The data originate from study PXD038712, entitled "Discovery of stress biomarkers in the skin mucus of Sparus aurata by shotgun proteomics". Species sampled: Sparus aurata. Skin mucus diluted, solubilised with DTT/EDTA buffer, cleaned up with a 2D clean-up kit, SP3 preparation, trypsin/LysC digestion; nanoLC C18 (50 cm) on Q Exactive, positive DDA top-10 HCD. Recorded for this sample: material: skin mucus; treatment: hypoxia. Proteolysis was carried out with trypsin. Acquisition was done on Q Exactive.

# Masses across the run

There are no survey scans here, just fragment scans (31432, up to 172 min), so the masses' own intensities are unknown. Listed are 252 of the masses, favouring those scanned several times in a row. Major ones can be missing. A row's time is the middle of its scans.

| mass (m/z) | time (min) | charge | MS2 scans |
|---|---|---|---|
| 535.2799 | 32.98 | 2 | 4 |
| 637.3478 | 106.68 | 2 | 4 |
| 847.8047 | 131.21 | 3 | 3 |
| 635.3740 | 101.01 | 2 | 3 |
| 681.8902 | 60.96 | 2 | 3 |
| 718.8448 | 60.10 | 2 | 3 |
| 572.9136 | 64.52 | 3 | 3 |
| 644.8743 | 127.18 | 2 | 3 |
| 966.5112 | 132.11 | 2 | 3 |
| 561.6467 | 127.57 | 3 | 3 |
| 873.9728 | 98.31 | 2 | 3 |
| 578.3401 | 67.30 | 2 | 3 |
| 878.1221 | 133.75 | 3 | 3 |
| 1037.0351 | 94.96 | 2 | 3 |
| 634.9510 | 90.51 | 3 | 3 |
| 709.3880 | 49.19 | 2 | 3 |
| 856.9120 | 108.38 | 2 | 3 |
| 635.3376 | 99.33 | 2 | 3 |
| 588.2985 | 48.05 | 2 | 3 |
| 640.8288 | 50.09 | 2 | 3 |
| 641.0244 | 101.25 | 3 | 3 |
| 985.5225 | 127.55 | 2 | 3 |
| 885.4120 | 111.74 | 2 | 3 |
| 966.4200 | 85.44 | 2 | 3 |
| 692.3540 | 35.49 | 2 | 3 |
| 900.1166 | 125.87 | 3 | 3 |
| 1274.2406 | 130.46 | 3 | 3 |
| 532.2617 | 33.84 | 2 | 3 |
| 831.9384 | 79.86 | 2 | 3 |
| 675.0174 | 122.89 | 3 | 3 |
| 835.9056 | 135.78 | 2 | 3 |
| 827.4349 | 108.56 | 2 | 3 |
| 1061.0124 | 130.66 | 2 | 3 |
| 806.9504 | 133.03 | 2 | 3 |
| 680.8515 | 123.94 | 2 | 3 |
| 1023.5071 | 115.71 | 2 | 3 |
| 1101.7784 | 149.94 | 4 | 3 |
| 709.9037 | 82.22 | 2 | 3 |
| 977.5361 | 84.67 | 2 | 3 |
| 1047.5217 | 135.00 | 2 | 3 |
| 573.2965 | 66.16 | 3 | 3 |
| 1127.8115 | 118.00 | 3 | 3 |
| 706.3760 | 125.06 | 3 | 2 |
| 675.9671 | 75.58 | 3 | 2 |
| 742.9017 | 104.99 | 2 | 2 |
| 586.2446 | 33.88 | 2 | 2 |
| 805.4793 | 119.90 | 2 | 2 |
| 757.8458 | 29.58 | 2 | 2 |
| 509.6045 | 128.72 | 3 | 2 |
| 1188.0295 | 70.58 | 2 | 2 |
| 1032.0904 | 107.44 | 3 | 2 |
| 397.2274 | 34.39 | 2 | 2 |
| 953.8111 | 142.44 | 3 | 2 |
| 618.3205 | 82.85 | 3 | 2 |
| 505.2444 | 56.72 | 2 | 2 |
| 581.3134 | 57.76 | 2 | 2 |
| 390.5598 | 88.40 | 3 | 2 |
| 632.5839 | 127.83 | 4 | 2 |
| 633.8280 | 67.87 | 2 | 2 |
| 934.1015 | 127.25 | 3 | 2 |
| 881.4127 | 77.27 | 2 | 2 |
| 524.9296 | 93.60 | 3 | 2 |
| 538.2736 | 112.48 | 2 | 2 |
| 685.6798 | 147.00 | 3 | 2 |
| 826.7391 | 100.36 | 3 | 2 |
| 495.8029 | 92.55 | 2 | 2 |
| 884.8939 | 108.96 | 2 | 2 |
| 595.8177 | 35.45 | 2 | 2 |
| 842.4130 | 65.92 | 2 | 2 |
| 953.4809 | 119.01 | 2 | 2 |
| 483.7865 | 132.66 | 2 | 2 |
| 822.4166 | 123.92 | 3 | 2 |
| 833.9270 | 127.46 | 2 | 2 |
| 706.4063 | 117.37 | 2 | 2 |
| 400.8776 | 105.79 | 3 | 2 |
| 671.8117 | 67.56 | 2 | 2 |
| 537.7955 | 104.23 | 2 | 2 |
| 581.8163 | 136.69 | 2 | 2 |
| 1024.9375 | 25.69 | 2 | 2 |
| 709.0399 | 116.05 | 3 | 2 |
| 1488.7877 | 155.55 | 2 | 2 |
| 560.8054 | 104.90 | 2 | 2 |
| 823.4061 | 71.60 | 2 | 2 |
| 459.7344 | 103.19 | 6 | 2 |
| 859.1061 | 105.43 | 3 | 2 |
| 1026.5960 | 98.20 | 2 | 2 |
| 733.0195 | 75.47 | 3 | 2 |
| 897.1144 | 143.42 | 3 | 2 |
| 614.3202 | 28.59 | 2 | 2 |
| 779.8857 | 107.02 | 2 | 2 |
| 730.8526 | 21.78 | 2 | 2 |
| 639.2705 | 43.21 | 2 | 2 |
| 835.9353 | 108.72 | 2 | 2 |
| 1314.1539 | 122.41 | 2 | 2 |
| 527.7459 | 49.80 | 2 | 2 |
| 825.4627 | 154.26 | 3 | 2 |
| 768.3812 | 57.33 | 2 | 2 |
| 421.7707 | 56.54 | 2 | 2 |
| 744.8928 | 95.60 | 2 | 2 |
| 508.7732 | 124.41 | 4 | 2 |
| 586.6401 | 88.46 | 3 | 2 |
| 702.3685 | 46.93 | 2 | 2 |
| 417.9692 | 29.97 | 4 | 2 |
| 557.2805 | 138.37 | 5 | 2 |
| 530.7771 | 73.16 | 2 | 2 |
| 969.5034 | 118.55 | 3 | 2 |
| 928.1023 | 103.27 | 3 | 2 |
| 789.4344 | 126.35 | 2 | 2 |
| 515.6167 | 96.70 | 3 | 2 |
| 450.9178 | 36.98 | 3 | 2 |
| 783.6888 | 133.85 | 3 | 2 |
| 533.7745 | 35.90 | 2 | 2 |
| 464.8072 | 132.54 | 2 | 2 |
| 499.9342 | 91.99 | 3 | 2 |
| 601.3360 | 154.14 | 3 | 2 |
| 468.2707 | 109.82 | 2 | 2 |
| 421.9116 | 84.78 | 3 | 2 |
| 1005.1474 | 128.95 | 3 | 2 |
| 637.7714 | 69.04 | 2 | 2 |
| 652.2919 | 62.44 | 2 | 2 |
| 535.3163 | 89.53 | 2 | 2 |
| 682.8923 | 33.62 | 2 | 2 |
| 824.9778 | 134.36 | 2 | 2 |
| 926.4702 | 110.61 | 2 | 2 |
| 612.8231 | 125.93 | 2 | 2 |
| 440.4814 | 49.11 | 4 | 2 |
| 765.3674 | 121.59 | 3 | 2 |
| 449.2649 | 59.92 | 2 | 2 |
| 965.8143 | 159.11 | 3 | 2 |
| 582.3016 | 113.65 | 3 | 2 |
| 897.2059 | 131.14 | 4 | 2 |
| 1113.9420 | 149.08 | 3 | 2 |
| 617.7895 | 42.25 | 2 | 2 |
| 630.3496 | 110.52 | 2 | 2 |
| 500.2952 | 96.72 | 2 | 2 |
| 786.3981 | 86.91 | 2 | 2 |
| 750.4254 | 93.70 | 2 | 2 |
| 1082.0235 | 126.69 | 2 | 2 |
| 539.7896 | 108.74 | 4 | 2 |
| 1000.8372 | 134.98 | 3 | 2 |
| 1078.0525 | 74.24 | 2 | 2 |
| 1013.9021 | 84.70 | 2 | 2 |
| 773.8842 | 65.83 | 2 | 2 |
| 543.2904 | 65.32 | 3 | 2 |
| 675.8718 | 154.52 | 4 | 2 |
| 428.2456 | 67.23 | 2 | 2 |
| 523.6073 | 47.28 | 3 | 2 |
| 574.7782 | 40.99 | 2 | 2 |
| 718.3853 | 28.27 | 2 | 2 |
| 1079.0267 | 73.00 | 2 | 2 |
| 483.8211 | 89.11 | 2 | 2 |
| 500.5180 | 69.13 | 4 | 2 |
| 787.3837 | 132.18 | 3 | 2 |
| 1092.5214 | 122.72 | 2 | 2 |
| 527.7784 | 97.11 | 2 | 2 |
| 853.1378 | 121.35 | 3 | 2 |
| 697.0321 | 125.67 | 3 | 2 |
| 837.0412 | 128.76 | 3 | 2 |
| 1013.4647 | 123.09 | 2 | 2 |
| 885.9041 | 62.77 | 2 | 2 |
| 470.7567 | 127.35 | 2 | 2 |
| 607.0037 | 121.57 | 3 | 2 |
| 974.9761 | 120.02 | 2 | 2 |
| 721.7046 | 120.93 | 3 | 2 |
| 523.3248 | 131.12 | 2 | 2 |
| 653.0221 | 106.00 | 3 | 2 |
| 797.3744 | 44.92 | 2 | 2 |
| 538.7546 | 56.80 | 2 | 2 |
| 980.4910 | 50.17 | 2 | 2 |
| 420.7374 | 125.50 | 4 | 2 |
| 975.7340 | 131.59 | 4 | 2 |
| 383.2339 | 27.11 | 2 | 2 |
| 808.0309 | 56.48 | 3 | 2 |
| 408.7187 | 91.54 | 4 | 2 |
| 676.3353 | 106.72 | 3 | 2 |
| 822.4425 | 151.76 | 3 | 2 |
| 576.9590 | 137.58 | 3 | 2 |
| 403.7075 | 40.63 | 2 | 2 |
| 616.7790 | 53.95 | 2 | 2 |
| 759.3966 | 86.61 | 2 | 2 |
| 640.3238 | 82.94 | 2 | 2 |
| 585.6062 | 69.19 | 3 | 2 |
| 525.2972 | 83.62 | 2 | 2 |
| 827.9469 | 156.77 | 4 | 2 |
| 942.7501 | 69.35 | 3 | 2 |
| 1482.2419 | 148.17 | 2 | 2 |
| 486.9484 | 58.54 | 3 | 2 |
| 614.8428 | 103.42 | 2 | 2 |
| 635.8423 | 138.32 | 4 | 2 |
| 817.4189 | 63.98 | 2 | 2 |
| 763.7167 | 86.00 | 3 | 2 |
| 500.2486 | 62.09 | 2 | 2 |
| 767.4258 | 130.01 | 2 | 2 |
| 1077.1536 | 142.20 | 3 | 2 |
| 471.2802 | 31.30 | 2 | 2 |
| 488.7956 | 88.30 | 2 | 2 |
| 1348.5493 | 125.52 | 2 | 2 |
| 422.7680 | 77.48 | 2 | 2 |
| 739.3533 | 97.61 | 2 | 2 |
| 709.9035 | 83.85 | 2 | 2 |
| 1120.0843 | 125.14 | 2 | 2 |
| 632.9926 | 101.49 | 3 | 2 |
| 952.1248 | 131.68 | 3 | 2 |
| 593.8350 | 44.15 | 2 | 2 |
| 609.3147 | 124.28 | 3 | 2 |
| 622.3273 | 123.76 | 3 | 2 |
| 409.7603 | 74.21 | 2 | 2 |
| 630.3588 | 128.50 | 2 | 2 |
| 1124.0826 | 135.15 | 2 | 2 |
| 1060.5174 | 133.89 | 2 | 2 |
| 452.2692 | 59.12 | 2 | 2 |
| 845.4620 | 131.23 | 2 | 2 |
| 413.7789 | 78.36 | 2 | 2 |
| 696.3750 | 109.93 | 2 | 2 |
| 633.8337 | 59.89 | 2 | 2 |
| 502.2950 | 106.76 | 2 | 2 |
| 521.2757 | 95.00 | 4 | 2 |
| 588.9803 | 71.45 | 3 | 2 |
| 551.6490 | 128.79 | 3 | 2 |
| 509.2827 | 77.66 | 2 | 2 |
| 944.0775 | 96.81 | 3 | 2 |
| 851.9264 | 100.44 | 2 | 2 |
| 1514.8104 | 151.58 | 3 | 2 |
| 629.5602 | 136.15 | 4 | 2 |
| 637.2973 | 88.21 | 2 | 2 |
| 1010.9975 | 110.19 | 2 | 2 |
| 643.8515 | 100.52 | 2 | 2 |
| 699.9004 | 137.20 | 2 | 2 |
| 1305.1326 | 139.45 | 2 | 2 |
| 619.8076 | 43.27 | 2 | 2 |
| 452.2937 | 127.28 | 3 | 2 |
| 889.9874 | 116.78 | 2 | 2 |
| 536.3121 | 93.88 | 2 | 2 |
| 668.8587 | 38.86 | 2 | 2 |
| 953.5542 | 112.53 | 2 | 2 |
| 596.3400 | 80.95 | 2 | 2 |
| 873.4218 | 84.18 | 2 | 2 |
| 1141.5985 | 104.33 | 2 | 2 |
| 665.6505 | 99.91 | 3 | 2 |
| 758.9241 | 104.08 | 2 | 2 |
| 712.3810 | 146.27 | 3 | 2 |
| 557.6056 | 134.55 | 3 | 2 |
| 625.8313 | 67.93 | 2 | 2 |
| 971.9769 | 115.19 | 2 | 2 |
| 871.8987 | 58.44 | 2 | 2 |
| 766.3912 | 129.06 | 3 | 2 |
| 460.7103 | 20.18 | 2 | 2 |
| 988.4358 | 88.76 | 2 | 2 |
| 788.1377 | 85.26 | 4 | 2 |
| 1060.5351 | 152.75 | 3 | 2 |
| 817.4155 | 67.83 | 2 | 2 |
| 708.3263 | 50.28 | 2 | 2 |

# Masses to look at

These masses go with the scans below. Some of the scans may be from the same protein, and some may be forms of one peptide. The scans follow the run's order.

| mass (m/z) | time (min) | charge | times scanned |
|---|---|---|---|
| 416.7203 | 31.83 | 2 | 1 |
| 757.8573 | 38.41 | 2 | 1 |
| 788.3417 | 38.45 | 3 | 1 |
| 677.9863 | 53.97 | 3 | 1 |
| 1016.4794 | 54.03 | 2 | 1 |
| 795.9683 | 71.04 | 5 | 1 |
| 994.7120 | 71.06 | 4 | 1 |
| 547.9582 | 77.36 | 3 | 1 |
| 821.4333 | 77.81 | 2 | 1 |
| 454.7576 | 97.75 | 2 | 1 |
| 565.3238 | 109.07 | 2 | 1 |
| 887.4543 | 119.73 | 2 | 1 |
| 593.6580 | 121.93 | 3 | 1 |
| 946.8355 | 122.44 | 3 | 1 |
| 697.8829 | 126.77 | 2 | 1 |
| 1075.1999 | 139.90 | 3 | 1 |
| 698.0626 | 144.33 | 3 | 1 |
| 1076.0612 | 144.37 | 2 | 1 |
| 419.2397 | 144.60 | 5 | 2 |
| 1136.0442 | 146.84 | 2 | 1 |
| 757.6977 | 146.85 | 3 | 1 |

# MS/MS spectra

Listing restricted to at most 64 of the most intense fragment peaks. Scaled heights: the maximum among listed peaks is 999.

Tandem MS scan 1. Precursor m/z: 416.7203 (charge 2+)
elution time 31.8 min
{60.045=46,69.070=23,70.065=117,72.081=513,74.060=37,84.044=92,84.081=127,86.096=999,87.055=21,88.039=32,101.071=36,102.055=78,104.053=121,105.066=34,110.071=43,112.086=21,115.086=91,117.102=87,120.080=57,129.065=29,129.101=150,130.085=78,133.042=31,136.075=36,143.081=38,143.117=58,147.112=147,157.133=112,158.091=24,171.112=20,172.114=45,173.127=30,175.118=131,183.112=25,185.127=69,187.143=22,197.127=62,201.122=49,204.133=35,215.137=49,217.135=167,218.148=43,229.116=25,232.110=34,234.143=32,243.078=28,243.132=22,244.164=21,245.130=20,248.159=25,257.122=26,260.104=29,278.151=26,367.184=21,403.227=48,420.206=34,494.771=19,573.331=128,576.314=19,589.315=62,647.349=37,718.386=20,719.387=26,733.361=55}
Best candidate: VC(cam)GIIDR (prob. 90%)
Interpreted peaks: V immonium at 72.081, L/I immonium at 86.096, D immonium at 88.039, R-NH3 immonium at 112.086, C(cam) immonium at 133.042, internal GI-CO at 143.117, y1-NH3 at 158.091, internal GI at 171.112, y1 at 175.118, internal ID-CO at 201.122, internal ID at 229.116, a2 at 232.110, b2 at 260.104, y6++ at 367.184, y3 at 403.227, y5 at 573.331, y6 at 733.361

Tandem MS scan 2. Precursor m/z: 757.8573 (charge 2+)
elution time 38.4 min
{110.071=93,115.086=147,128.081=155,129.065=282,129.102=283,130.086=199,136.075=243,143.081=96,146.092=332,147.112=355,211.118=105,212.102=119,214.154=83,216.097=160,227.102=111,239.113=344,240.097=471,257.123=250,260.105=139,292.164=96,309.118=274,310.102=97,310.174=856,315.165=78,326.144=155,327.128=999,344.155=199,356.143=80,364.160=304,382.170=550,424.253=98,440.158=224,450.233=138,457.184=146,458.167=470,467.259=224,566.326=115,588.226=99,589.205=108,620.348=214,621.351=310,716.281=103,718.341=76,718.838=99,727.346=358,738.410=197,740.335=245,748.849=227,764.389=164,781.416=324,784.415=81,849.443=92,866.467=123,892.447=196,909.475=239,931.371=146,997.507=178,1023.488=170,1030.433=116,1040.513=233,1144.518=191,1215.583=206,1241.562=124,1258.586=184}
Best candidate: QQSMMQSQVR(cit)YK (prob. 90%)
Interpreted peaks: y1-H2O at 129.102, y1-NH3 at 130.086, Y immonium at 136.075, y1 at 147.112, internal QS at 216.097, b2-H2O at 239.113, b2-NH3 at 240.097, b2 at 257.123, internal MQ at 260.105, y2-H2O at 292.164, y2 at 310.174, internal SQV at 315.165, b3-H2O at 326.144, b3-NH3 at 327.128, b3 at 344.155, y3-NH3 at 450.233, b4-H2O at 457.184, b4-NH3 at 458.167, y3 at 467.259, y4 at 566.326, b5-H2O at 588.226, b5-NH3 at 589.205, b6-H2O at 716.281, precursor-H2O++ at 748.849, y6-NH3 at 764.389, y6 at 781.416, y7-NH3 at 892.447, y7 at 909.475, b8-H2O at 931.371, y8-NH3 at 1023.488, b9-H2O at 1030.433, y8 at 1040.513, y10-NH3 at 1241.562, y10 at 1258.586

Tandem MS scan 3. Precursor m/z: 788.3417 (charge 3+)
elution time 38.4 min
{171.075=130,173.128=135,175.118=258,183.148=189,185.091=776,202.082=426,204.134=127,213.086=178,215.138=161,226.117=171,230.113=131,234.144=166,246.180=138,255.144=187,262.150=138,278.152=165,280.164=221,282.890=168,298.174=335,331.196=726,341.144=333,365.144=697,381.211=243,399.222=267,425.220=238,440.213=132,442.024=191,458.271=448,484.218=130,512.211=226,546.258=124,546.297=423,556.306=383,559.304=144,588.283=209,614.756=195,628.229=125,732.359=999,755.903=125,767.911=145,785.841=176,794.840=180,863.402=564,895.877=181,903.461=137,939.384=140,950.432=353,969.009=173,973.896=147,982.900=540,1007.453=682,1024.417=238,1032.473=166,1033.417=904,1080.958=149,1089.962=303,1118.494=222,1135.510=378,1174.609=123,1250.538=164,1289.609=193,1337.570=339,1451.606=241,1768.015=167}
Best candidate: SPLTSSSDHNSDQGSMGEGNLSR (prob. 99%)
Interpreted peaks: y1 at 175.118, b2 at 185.091, internal NS at 202.082, internal LT at 215.138, y2 at 262.150, b3-H2O at 280.164, b3 at 298.174, b4-H2O at 381.211, b4 at 399.222, y5 at 546.297, b12++ at 614.756, y7 at 732.359, y15-H2O++ at 785.841, y15++ at 794.840, y8 at 863.402, y17++ at 895.877, y18++ at 939.384, y9 at 950.432, y19-H2O++ at 973.896, y19++ at 982.900, y10 at 1007.453, y20-H2O++ at 1024.417, y20++ at 1033.417, y21-H2O++ at 1080.958, y21++ at 1089.962, y11-NH3 at 1118.494, y11 at 1135.510, y12 at 1250.538, y13 at 1337.570, y14 at 1451.606

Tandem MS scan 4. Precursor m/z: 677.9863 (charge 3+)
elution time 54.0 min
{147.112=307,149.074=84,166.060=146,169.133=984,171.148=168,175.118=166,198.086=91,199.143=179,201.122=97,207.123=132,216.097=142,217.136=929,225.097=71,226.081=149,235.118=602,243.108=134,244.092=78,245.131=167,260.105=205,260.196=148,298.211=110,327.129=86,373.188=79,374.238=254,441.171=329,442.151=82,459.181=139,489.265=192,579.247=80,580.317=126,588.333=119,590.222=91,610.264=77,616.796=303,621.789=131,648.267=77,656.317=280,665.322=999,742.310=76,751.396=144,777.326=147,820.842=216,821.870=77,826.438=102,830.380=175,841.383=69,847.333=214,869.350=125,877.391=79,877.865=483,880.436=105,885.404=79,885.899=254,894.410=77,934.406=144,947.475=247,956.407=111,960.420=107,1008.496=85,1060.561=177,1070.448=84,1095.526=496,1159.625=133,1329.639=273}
Best candidate: IMQNTDPHSQEYVDNLK (prob. 99%)
Interpreted peaks: y1 at 147.112, internal NT-H2O at 198.086, internal PH-CO at 207.123, internal NT at 216.097, a2 at 217.136, internal HS at 225.097, internal PH at 235.118, internal QN at 243.108, b2 at 245.131, internal MQ at 260.105, y2 at 260.196, b3 at 373.188, y3 at 374.238, internal QNTD at 459.181, y4 at 489.265, internal PHSQE at 579.247, y5 at 588.333, y10++ at 616.796, y11-H2O++ at 656.317, y11++ at 665.322, internal PHSQEY at 742.310, y6 at 751.396, b14-H2O++ at 820.842, y14-NH3++ at 821.870, y14++ at 830.380, b15-H2O++ at 877.865, y7 at 880.436, y15-H2O++ at 885.404, y15-NH3++ at 885.899, y15++ at 894.410, b16-H2O++ at 934.406, y8 at 1008.496, y9 at 1095.526, y11 at 1329.639

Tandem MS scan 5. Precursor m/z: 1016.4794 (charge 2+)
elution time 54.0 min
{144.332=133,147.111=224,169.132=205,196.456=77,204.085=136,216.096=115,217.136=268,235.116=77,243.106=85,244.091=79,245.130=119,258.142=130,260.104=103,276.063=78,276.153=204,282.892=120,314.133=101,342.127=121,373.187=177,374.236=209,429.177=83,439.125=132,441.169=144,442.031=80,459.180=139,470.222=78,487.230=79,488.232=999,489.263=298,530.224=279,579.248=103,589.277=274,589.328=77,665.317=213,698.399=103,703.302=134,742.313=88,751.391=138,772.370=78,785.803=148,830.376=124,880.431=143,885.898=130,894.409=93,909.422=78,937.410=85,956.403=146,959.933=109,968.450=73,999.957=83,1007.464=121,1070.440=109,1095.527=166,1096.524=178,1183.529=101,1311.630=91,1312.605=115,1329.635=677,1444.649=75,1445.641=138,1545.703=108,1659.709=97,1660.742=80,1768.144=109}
Same neutral mass as scan 4, in a different charge state and at about the same time. Shared peaks include that scan's y4, y6, y7, y9, y11, y11++, y14++ and y15++.
Best candidate: IMQNTDPHSQEYVDNLK (prob. 99%)
Interpreted peaks: y1 at 147.111, internal NT at 216.096, a2 at 217.136, internal PH at 235.116, internal QN at 243.106, b2 at 245.130, internal MQ at 260.104, internal TDP at 314.133, b3 at 373.187, y3 at 374.236, internal QNTD at 459.180, b4 at 487.230, y4 at 489.263, internal PHSQE at 579.248, y11++ at 665.317, b6 at 703.302, internal PHSQEY at 742.313, y6 at 751.391, y14++ at 830.376, y7 at 880.431, y15-NH3++ at 885.898, y15++ at 894.409, a8 at 909.422, b8 at 937.410, y16++ at 959.933, precursor-H2O++ at 1007.464, y9 at 1095.527, y9 iso1 at 1096.524, y11-H2O at 1311.630, y11-NH3 at 1312.605, y11 at 1329.635, y12 at 1444.649, y13 at 1545.703

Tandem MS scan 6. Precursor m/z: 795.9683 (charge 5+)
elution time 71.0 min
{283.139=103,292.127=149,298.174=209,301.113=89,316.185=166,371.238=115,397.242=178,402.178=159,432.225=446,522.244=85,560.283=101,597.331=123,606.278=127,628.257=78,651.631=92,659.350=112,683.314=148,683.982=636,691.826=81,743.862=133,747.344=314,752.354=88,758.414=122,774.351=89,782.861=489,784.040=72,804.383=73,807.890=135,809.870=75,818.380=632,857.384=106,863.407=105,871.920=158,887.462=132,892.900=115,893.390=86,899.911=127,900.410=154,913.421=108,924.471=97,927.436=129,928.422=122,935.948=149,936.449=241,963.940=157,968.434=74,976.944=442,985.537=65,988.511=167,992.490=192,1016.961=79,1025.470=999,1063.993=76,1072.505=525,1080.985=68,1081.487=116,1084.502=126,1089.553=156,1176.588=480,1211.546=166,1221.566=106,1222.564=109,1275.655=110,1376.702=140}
Best candidate: GGGEIPHHQPSNPGQAAYQPPAASQNYHC(cam)EPTPEPVR (prob. 99%)
Interpreted peaks: internal PGQ at 283.139, internal YQ at 292.127, b4 at 301.113, y3 at 371.238, b16+++ at 522.244, y5 at 597.331, b12++ at 606.278, y17+++ at 651.631, b14++ at 683.314, y18+++ at 683.982, b15++ at 747.344, b16-NH3++ at 774.351, b16++ at 782.861, b17-NH3++ at 809.870, b17++ at 818.380, y14++ at 857.384, y15++ at 892.900, b18++ at 899.911, b18++ iso1 at 900.410, b9 at 913.421, y8 at 924.471, y16++ at 928.422, b19++ at 963.940, y17-NH3++ at 968.434, y17++ at 976.944, y18-NH3++ at 1016.961, y18++ at 1025.470, y19-NH3++ at 1080.985, y19-NH3++ iso1 at 1081.487, y9 at 1084.502, b12 at 1211.546, y10 at 1221.566, y10 iso1 at 1222.564

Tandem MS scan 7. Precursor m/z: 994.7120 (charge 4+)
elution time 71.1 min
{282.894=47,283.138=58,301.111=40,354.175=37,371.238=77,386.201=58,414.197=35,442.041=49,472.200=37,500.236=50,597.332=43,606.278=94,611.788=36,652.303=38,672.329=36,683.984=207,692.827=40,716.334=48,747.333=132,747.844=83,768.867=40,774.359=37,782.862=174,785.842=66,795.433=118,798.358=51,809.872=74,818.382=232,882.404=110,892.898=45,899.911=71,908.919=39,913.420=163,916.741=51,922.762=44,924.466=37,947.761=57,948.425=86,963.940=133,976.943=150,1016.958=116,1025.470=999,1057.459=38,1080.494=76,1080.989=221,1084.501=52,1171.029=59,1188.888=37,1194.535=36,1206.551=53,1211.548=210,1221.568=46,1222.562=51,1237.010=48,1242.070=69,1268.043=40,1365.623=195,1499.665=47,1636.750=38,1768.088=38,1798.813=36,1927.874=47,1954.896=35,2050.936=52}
The same neutral mass as scan 6, in a different charge state and at about the same time. The peaks in common include that scan's y5, y8, y9, y10, y15++, y17++, y18++ and y18+++.
Best candidate: GGGEIPHHQPSNPGQAAYQPPAASQNYHC(cam)EPTPEPVR (prob. 99%)
Interpreted peaks: internal PGQ at 283.138, b4 at 301.111, internal PGQA at 354.175, y3 at 371.238, a5 at 386.201, b5 at 414.197, internal PHHQ at 500.236, y5 at 597.332, b12++ at 606.278, y18+++ at 683.984, b15++ at 747.333, b16-NH3++ at 774.359, b16++ at 782.862, y7 at 795.433, b17-NH3++ at 809.872, b17++ at 818.382, y15++ at 892.898, b18++ at 899.911, b9 at 913.420, y8 at 924.466, b19++ at 963.940, y17++ at 976.943, y18-NH3++ at 1016.958, y18++ at 1025.470, b11-NH3 at 1080.494, y19-NH3++ at 1080.989, y9 at 1084.501, y20++ at 1171.029, b12-NH3 at 1194.535, y21++ at 1206.551, b12 at 1211.548, y10 at 1221.568, y10 iso1 at 1222.562, y22++ at 1242.070, b14 at 1365.623, b18 at 1798.813

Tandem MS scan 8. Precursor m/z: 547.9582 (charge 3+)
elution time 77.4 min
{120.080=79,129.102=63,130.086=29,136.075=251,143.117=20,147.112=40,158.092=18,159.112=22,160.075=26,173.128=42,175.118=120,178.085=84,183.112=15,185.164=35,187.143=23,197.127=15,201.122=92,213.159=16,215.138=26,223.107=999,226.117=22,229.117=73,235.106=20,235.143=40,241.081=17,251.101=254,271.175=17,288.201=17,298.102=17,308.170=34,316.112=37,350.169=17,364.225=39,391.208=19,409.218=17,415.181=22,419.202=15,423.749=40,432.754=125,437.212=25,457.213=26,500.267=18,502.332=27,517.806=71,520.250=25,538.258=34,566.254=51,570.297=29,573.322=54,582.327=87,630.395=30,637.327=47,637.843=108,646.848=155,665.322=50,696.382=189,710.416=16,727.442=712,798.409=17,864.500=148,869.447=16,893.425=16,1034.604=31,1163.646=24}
Best candidate: SYVEEGLHPQTIIR (prob. 99%)
Interpreted peaks: Y immonium at 136.075, y1-NH3 at 158.092, y1 at 175.118, internal TI-CO at 187.143, internal TI-H2O at 197.127, internal VE-CO at 201.122, internal TI at 215.138, a2 at 223.107, internal PQ at 226.117, internal VE at 229.117, b2 at 251.101, y2-NH3 at 271.175, y2 at 288.201, internal EEG-H2O at 298.102, internal GLH at 308.170, internal EEG at 316.112, b3 at 350.169, y6++ at 364.225, internal VEEG at 415.181, y7-H2O++ at 423.749, y7++ at 432.754, internal EGLH at 437.212, y4 at 502.332, y9++ at 517.806, y10-H2O++ at 573.322, y10++ at 582.327, y5 at 630.395, y11-H2O++ at 637.843, y11++ at 646.848, y12++ at 696.382, y6-NH3 at 710.416, y6 at 727.442, y7 at 864.500, y9 at 1034.604, y10 at 1163.646

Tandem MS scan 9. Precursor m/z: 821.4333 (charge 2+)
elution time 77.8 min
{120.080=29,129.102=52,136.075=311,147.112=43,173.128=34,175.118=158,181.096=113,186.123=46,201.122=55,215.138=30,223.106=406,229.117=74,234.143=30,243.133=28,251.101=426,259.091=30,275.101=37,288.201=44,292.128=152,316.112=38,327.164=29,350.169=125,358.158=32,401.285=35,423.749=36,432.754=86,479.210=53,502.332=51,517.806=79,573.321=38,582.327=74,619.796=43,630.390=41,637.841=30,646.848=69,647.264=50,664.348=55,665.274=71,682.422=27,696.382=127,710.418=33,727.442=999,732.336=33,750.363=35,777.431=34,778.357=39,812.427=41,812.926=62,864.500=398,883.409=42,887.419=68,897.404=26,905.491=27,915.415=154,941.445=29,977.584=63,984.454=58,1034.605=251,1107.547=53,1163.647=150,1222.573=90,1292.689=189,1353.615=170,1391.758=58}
Same neutral mass as scan 8, at another charge and at about the same time. Shared peaks include that scan's y7, y7++, y9, y9++, y10, y10++, y11++ and y12++.
Best candidate: SYVEEGLHPQTIIR (prob. 99%)
Interpreted peaks: Y immonium at 136.075, y1 at 175.118, internal VE-CO at 201.122, internal TI at 215.138, a2 at 223.106, internal VE at 229.117, b2 at 251.101, internal EE at 259.091, y2 at 288.201, internal EEG at 316.112, internal PQT at 327.164, b3 at 350.169, internal VEE at 358.158, y3 at 401.285, y7-H2O++ at 423.749, y7++ at 432.754, b4 at 479.210, y4 at 502.332, y9++ at 517.806, y10-H2O++ at 573.321, y10++ at 582.327, y5 at 630.390, y11-H2O++ at 637.841, y11++ at 646.848, b6-H2O at 647.264, b6 at 665.274, y12++ at 696.382, y6-NH3 at 710.418, y6 at 727.442, a7 at 750.363, b7 at 778.357, precursor-H2O++ at 812.427, precursor-H2O++ iso1 at 812.926, y7 at 864.500, a8 at 887.419, b8-H2O at 897.404, b8 at 915.415, y8 at 977.584, y9 at 1034.605, y10 at 1163.647, y11 at 1292.689, y12 at 1391.758

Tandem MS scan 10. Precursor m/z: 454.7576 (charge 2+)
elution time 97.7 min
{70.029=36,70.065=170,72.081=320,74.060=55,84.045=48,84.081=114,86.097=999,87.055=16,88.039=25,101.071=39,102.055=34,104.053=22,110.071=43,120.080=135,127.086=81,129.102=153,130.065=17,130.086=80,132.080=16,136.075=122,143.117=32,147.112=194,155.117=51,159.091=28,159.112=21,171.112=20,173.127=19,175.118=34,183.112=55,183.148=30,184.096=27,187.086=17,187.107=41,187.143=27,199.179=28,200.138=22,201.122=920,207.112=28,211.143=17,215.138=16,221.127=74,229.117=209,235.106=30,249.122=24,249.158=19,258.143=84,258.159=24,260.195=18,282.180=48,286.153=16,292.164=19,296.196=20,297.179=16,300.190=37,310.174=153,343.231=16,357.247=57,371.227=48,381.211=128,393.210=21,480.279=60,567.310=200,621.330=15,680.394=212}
Best candidate: no peptide assigned

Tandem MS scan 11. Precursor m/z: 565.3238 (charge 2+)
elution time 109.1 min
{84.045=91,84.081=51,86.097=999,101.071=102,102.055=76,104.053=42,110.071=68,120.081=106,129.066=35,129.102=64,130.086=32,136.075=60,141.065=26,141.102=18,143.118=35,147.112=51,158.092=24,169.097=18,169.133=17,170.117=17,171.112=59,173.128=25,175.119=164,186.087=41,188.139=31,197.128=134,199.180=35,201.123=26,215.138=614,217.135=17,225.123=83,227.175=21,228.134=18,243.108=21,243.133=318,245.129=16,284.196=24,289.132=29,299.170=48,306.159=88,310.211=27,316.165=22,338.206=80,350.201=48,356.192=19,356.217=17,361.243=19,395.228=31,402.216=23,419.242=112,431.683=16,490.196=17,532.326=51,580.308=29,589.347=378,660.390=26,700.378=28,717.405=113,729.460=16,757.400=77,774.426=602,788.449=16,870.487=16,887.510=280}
Best candidate: ELLGQGLLMR (prob. 99%)
Interpreted peaks: E-H2O immonium at 84.045, L/I immonium at 86.097, Q immonium at 101.071, a1 at 102.055, M immonium at 104.053, internal LG-CO at 143.118, y1-NH3 at 158.092, internal LG at 171.112, y1 at 175.119, internal GQ at 186.087, internal LL-CO at 199.180, a2 at 215.138, b2-H2O at 225.123, internal LL at 227.175, internal GQG at 243.108, b2 at 243.133, internal LLG at 284.196, y2-NH3 at 289.132, internal LGQ at 299.170, y2 at 306.159, b3-H2O at 338.206, internal LGQG at 356.192, b3 at 356.217, b4-H2O at 395.228, y3-NH3 at 402.216, y3 at 419.242, y4 at 532.326, b6-H2O at 580.308, y5 at 589.347, y6-NH3 at 700.378, y6 at 717.405, y7-NH3 at 757.400, y7 at 774.426, y8-NH3 at 870.487, y8 at 887.510
Probably mixed in: MADTAPFAVQAEVTLK, charge 3, m/z 564.63; its peaks: y1 at 147.112, y3 at 361.243, b5 at 490.196, y6 at 660.390, y7 at 788.449

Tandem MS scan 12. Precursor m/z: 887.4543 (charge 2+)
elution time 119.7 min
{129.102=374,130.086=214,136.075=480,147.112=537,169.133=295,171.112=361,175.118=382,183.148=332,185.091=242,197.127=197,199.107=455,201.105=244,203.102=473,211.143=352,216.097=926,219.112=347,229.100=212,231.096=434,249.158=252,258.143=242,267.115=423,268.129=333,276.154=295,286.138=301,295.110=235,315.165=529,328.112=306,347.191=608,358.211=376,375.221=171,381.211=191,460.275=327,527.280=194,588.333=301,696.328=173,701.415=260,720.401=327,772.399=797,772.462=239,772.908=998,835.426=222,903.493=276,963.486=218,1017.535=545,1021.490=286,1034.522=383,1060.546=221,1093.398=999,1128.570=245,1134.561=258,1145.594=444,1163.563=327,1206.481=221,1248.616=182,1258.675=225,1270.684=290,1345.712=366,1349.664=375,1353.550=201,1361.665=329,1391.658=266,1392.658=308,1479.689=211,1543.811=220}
Best candidate: TEPTSLQNMALQLAEK (prob. 99%)
Interpreted peaks: y1-H2O at 129.102, y1-NH3 at 130.086, y1 at 147.112, a2 at 203.102, b2 at 231.096, y2-H2O at 258.143, internal PTS-H2O at 268.129, y2 at 276.154, internal PTS at 286.138, y3 at 347.191, y4 at 460.275, internal PTSLQ at 527.280, y5 at 588.333, y6 at 701.415, y8 at 903.493, y9 at 1017.535, y10-NH3 at 1128.570, y10 at 1145.594, y11 at 1258.675, y12 at 1345.712, y14 at 1543.811

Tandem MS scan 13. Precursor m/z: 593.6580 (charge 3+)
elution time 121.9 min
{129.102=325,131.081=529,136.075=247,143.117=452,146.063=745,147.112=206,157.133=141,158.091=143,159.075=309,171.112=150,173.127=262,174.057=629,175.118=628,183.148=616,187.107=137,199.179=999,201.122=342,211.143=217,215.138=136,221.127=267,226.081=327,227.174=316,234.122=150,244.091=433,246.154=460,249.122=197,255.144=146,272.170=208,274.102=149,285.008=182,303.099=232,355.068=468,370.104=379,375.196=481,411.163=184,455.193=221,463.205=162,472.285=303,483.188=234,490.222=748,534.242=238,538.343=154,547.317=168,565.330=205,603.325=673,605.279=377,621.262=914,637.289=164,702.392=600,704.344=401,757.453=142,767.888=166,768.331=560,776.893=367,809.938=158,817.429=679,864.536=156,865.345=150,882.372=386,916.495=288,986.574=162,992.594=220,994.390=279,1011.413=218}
Best candidate: LIEALADHVIVAAAC(cam)GR (prob. 99%)
Interpreted peaks: y1-NH3 at 158.091, y1 at 175.118, a2 at 199.179, b2 at 227.174, y4 at 463.205, y5 at 534.242, y6 at 605.279, y7 at 704.344, y15-H2O++ at 767.888, y15++ at 776.893, y8 at 817.429, y9 at 916.495

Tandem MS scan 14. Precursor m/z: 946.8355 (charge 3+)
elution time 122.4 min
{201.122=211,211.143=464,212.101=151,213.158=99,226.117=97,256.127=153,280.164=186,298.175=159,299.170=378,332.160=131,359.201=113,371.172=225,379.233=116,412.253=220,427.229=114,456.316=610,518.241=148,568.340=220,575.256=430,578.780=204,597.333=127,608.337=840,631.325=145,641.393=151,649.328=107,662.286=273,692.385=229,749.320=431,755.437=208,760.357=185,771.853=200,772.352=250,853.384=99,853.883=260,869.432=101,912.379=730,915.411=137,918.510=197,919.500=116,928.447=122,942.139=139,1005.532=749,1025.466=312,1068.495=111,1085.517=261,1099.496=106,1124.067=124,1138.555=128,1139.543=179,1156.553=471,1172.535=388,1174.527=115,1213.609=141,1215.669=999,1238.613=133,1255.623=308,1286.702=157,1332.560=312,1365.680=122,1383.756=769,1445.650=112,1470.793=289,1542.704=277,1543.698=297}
Best candidate: LGQLGQGSQTDAVLSPAPISYNGQPLVK (prob. 99%)
Interpreted peaks: internal LS at 201.122, internal PI at 211.143, internal VL at 213.158, internal QP at 226.117, internal SPA at 256.127, internal LSP-H2O at 280.164, internal LSP at 298.175, b3 at 299.170, internal PAPI at 379.233, b4 at 412.253, internal QLGQ at 427.229, y4 at 456.316, b6 at 597.333, y11++ at 608.337, y6 at 641.393, y13++ at 692.385, y7 at 755.437, y9 at 1005.532, b11-NH3 at 1068.495, b11 at 1085.517, b12 at 1156.553, y11 at 1215.669, b13 at 1255.623, y12 at 1286.702, y13 at 1383.756, y14 at 1470.793
Probably mixed in: VSYPLC(cam)FIYSSPNGC(cam)K, charge 2, m/z 946.44; its peaks: y5 at 575.256, y6 at 662.286, y7 at 749.320, y8 at 912.379, y9 at 1025.466, y10 at 1172.535, y11 at 1332.560, y12 at 1445.650, y13 at 1542.704

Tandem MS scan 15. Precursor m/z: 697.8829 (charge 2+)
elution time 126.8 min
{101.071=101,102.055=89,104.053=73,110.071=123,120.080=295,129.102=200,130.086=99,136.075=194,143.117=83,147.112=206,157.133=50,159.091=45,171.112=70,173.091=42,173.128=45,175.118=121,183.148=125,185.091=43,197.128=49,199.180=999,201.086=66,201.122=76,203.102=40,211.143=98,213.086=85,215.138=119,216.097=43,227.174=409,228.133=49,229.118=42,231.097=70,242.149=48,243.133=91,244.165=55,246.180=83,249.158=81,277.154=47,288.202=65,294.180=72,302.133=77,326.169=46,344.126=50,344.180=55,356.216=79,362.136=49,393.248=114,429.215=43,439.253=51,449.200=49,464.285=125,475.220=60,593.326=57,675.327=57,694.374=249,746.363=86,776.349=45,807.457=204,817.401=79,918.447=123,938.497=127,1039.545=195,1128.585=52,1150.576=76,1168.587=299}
Best candidate: IIETMITDAFLK (prob. 98%)
Interpreted peaks: E immonium at 102.055, M immonium at 104.053, F immonium at 120.080, y1-H2O at 129.102, y1-NH3 at 130.086, y1 at 147.112, internal IT-H2O at 197.128, a2 at 199.180, internal ET-CO at 203.102, internal ET-H2O at 213.086, internal IT at 215.138, b2 at 227.174, internal ET at 231.097, internal IE at 243.133, internal IET-H2O at 326.169, internal ETM-H2O at 344.126, internal IET at 344.180, b3 at 356.216, internal ETM at 362.136, b4-H2O at 439.253, internal IETM at 475.220, y5 at 593.326, y6 at 694.374, y7 at 807.457, y8 at 938.497, y9 at 1039.545, y10-H2O at 1150.576, y10 at 1168.587

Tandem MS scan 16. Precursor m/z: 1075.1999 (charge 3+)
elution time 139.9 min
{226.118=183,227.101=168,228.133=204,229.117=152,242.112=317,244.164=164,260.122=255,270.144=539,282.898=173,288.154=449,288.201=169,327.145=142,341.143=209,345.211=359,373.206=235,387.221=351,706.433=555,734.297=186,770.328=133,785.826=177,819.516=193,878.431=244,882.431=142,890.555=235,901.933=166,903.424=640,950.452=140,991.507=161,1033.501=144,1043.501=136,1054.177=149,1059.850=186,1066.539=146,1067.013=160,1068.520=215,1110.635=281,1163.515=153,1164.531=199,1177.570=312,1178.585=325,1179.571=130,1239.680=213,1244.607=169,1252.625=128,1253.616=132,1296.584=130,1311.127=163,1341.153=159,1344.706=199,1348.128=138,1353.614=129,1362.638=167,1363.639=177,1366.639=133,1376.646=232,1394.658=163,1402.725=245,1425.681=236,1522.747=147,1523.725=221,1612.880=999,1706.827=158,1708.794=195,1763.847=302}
Best candidate: SSIVIAADESTISWGPSPTFGELGYGDNKPK (prob. 90%)
Interpreted peaks: internal GPS at 242.112, y2 at 244.164, b3-H2O at 270.144, b3 at 288.154, b4 at 387.221, y8 at 878.431, y17++ at 882.431, y9 at 991.507, y20-NH3++ at 1067.013, y11 at 1177.570, y26-H2O++ at 1353.614, y26++ at 1362.638, y13 at 1425.681, y14 at 1522.747, y16 at 1706.827, y17 at 1763.847

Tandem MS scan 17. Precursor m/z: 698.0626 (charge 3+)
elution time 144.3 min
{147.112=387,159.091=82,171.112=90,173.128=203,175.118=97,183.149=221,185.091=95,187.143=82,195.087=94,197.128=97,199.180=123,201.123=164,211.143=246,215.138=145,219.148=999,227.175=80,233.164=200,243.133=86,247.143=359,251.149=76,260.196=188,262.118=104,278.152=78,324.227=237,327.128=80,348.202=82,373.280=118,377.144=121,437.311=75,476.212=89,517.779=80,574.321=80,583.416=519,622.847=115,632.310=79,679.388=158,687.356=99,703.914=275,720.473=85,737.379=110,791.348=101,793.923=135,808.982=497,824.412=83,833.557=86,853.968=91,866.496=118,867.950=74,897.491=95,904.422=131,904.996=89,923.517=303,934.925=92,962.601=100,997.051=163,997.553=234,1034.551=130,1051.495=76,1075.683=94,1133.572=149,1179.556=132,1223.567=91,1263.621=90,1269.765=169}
Best candidate: VFNDPIHGHLELHPLLIK (prob. 99%)
Interpreted peaks: y1 at 147.112, internal PI-CO at 183.149, y3++ at 187.143, internal HG at 195.087, internal LL-CO at 199.180, internal PI at 211.143, internal LE-CO at 215.138, a2 at 219.148, internal LL at 227.175, internal LE at 243.133, b2 at 247.143, internal IH at 251.149, y2 at 260.196, internal FN at 262.118, internal PLL at 324.227, internal NDP at 327.128, internal PIH at 348.202, y3 at 373.280, internal FND at 377.144, internal PLLI at 437.311, b4 at 476.212, y5 at 583.416, y12++ at 703.914, y6 at 720.473, y14++ at 808.982, y7 at 833.557, y15++ at 866.496, y16++ at 923.517, y8 at 962.601, y17++ at 997.051, y17++ iso1 at 997.553, y9 at 1075.683, y11 at 1269.765

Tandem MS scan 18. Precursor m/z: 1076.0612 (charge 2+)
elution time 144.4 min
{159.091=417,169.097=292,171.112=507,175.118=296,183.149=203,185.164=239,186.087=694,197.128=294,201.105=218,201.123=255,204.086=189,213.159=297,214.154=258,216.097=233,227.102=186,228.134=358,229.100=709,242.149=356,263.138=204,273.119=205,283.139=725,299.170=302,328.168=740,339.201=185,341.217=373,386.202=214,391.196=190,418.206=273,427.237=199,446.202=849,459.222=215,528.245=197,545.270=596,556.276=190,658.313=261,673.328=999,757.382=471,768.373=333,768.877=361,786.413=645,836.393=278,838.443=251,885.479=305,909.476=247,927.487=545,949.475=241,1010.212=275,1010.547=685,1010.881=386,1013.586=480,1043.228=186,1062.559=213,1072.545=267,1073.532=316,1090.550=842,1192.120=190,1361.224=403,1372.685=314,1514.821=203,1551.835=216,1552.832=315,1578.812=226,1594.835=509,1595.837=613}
Best candidate: GQLSSGQVGLYPANYVQLVAS (prob. 90%)
Interpreted peaks: b2 at 186.087, b3 at 299.170, b4 at 386.202, b7 at 658.313, b8 at 757.382, b10-H2O at 909.476, b10 at 927.487, a11 at 1062.559, b11-H2O at 1072.545, b11-NH3 at 1073.532, b11 at 1090.550, b14 at 1372.685

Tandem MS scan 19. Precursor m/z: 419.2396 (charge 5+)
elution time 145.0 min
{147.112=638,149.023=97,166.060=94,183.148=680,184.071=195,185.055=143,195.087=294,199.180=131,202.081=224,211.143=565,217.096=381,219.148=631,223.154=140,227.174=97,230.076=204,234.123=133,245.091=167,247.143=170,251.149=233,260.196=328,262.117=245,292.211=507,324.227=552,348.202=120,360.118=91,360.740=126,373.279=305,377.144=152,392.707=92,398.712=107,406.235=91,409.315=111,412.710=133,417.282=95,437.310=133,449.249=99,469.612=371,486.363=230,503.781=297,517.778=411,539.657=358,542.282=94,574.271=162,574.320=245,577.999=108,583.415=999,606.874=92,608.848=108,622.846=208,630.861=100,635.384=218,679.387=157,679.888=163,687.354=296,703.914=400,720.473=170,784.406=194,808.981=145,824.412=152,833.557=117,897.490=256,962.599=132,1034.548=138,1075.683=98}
The same neutral mass as scan 17, in a different charge state. Shared peaks include scan 17's y3, y5, y6, y7, y8, y9, y12++ and y14++.
Best candidate: VFNDPIHGHLELHPLLIK (prob. 99%)
Interpreted peaks: y1 at 147.112, internal PI-CO at 183.148, internal HG at 195.087, internal LL-CO at 199.180, internal ND-CO at 202.081, internal PI at 211.143, a2 at 219.148, internal IH-CO at 223.154, internal LL at 227.174, internal ND at 230.076, internal FN-CO at 234.123, b2 at 247.143, internal IH at 251.149, y2 at 260.196, internal FN at 262.117, y5++ at 292.211, internal PLL at 324.227, internal PIH at 348.202, y6++ at 360.740, y3 at 373.279, internal FND at 377.144, y7++ at 417.282, internal PLLI at 437.310, y12+++ at 469.612, y4 at 486.363, y14+++ at 539.657, internal PIHGH at 542.282, y15+++ at 577.999, y5 at 583.415, y10++ at 606.874, y11++ at 635.384, y12++ at 703.914, y6 at 720.473, y14++ at 808.981, y7 at 833.557, y8 at 962.599, y9 at 1075.683

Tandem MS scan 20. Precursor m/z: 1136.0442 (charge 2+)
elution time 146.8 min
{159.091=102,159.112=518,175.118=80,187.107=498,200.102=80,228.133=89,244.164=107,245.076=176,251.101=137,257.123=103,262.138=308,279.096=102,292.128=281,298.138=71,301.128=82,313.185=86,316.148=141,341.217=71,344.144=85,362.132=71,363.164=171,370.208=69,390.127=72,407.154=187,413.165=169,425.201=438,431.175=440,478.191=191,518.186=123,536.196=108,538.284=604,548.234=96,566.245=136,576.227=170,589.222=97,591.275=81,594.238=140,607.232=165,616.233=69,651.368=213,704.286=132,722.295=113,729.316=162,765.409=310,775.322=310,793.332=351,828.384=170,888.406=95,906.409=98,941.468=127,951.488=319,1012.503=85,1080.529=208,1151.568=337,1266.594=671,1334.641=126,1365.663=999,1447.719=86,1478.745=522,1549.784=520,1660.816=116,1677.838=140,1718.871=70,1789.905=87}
Best candidate: SVEDYQAIVDAEWNILYDK (prob. 99%)
Interpreted peaks: W immonium at 159.091, a2 at 159.112, b2 at 187.107, internal QA at 200.102, internal NI at 228.133, internal ED at 245.076, internal DY-CO at 251.101, y2 at 262.138, internal DY at 279.096, internal YQ at 292.128, b3-H2O at 298.138, internal WN at 301.128, internal QAI at 313.185, b3 at 316.148, internal NIL at 341.217, internal VED at 344.144, internal YQA at 363.164, internal DYQ at 407.154, b4-H2O at 413.165, y3 at 425.201, b4 at 431.175, internal DYQA at 478.191, internal EDYQ at 536.196, y4 at 538.284, a5 at 566.245, b5-H2O at 576.227, b5 at 594.238, y5 at 651.368, b6-H2O at 704.286, b6 at 722.295, y6 at 765.409, b7-H2O at 775.322, b7 at 793.332, b8-H2O at 888.406, b8 at 906.409, y7 at 951.488, y8 at 1080.529, y9 at 1151.568, y10 at 1266.594, y11 at 1365.663, y12 at 1478.745, y13 at 1549.784, y14-NH3 at 1660.816, y14 at 1677.838

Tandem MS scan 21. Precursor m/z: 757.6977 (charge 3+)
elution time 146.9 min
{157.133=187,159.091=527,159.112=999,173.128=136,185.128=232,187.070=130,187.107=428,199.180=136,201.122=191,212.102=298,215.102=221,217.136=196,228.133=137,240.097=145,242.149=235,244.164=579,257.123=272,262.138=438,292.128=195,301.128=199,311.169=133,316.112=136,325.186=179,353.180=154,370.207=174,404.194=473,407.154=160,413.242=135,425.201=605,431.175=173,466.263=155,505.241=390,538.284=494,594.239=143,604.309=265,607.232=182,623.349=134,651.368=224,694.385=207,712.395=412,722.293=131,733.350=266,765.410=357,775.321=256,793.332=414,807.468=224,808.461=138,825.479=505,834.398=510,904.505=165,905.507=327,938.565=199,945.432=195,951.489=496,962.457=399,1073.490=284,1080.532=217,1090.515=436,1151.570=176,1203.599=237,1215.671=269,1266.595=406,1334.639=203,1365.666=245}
The same neutral mass as scan 20, in a different charge state and at about the same time. The peaks in common include scan 20's y4, y5, y6, y7, y8, y9, y10 and y11.
Best candidate: SVEDYQAIVDAEWNILYDK (prob. 99%)
Interpreted peaks: W immonium at 159.091, a2 at 159.112, b2 at 187.107, y2 at 262.138, internal DAE at 316.112, internal DYQ at 407.154, y3 at 425.201, b4 at 431.175, y4 at 538.284, b5 at 594.239, y5 at 651.368, b6 at 722.293, y6 at 765.410, b7-H2O at 775.321, b7 at 793.332, y7 at 951.489, y8 at 1080.532, y9 at 1151.570, y10 at 1266.595, y11 at 1365.666

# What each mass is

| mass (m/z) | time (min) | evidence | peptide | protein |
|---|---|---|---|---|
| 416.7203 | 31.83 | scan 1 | VC(cam)GIIDR | EIF3C |
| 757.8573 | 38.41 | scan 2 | QQSMMQSQVR(cit)YK | LASP1 |
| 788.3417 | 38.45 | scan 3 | SPLTSSSDHNSDQGSMGEGNLSR | BAIAP2L1 |
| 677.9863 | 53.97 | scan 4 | IMQNTDPHSQEYVDNLK | EIF3C |
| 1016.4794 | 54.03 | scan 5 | IMQNTDPHSQEYVDNLK | EIF3C |
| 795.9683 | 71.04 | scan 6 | GGGEIPHHQPSNPGQAAYQPPAASQNYHC(cam)EPTPEPVR | LASP1 |
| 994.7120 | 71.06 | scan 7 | GGGEIPHHQPSNPGQAAYQPPAASQNYHC(cam)EPTPEPVR | LASP1 |
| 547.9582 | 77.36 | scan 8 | SYVEEGLHPQTIIR | CCT7 |
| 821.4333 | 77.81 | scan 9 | SYVEEGLHPQTIIR | CCT7 |
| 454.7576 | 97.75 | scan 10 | no label | - |
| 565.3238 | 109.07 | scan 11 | ELLGQGLLMR | EIF3C |
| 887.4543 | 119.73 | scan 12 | TEPTSLQNMALQLAEK | EIF3C |
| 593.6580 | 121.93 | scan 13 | LIEALADHVIVAAAC(cam)GR | RCC2 |
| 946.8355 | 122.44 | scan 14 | LGQLGQGSQTDAVLSPAPISYNGQPLVK | RCC2 |
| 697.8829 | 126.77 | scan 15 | IIETMITDAFLK | HD domain-containing protein (A0A671W541) |
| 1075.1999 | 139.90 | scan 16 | SSIVIAADESTISWGPSPTFGELGYGDNKPK | RCC2 |
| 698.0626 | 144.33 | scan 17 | VFNDPIHGHLELHPLLIK | HD domain-containing protein (A0A671W541) |
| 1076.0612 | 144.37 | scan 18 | GQLSSGQVGLYPANYVQLVAS | PACSIN3 |
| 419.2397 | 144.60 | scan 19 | VFNDPIHGHLELHPLLIK | HD domain-containing protein (A0A671W541) |
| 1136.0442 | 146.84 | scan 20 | SVEDYQAIVDAEWNILYDK | CCT7 |
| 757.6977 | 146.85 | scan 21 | SVEDYQAIVDAEWNILYDK | CCT7 |

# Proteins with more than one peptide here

- Scans 1, 4, 5, 11 and 12: 4 peptides of Eukaryotic translation initiation factor 3 subunit C (EIF3C, A0A671YKL5). These scans cover residues 457-473, 478-484, 642-651 and 845-860 of its 941 residues.
- Scans 2, 6 and 7: 2 peptides of LIM and SH3 domain protein 1 (LASP1, A0A671W8L0). These scans cover residues 76-87 and 131-167 of its 235 residues.
- Scans 8, 9, 20 and 21: 2 peptides of T-complex protein 1 subunit eta (CCT7, A0A671TS45). These scans cover residues 110-123 and 259-277 of its 545 residues.
- Scans 13, 14 and 16: 3 peptides of Regulator of chromosome condensation 2 (RCC2, A0A671VEK8). These scans cover residues 177-193, 213-240 and 422-452 of its 504 residues.
- Scans 15, 17 and 19: 2 peptides of HD domain-containing protein (LOC115585100, A0A671W541). These scans cover residues 28-45 and 297-308 of its 473 residues.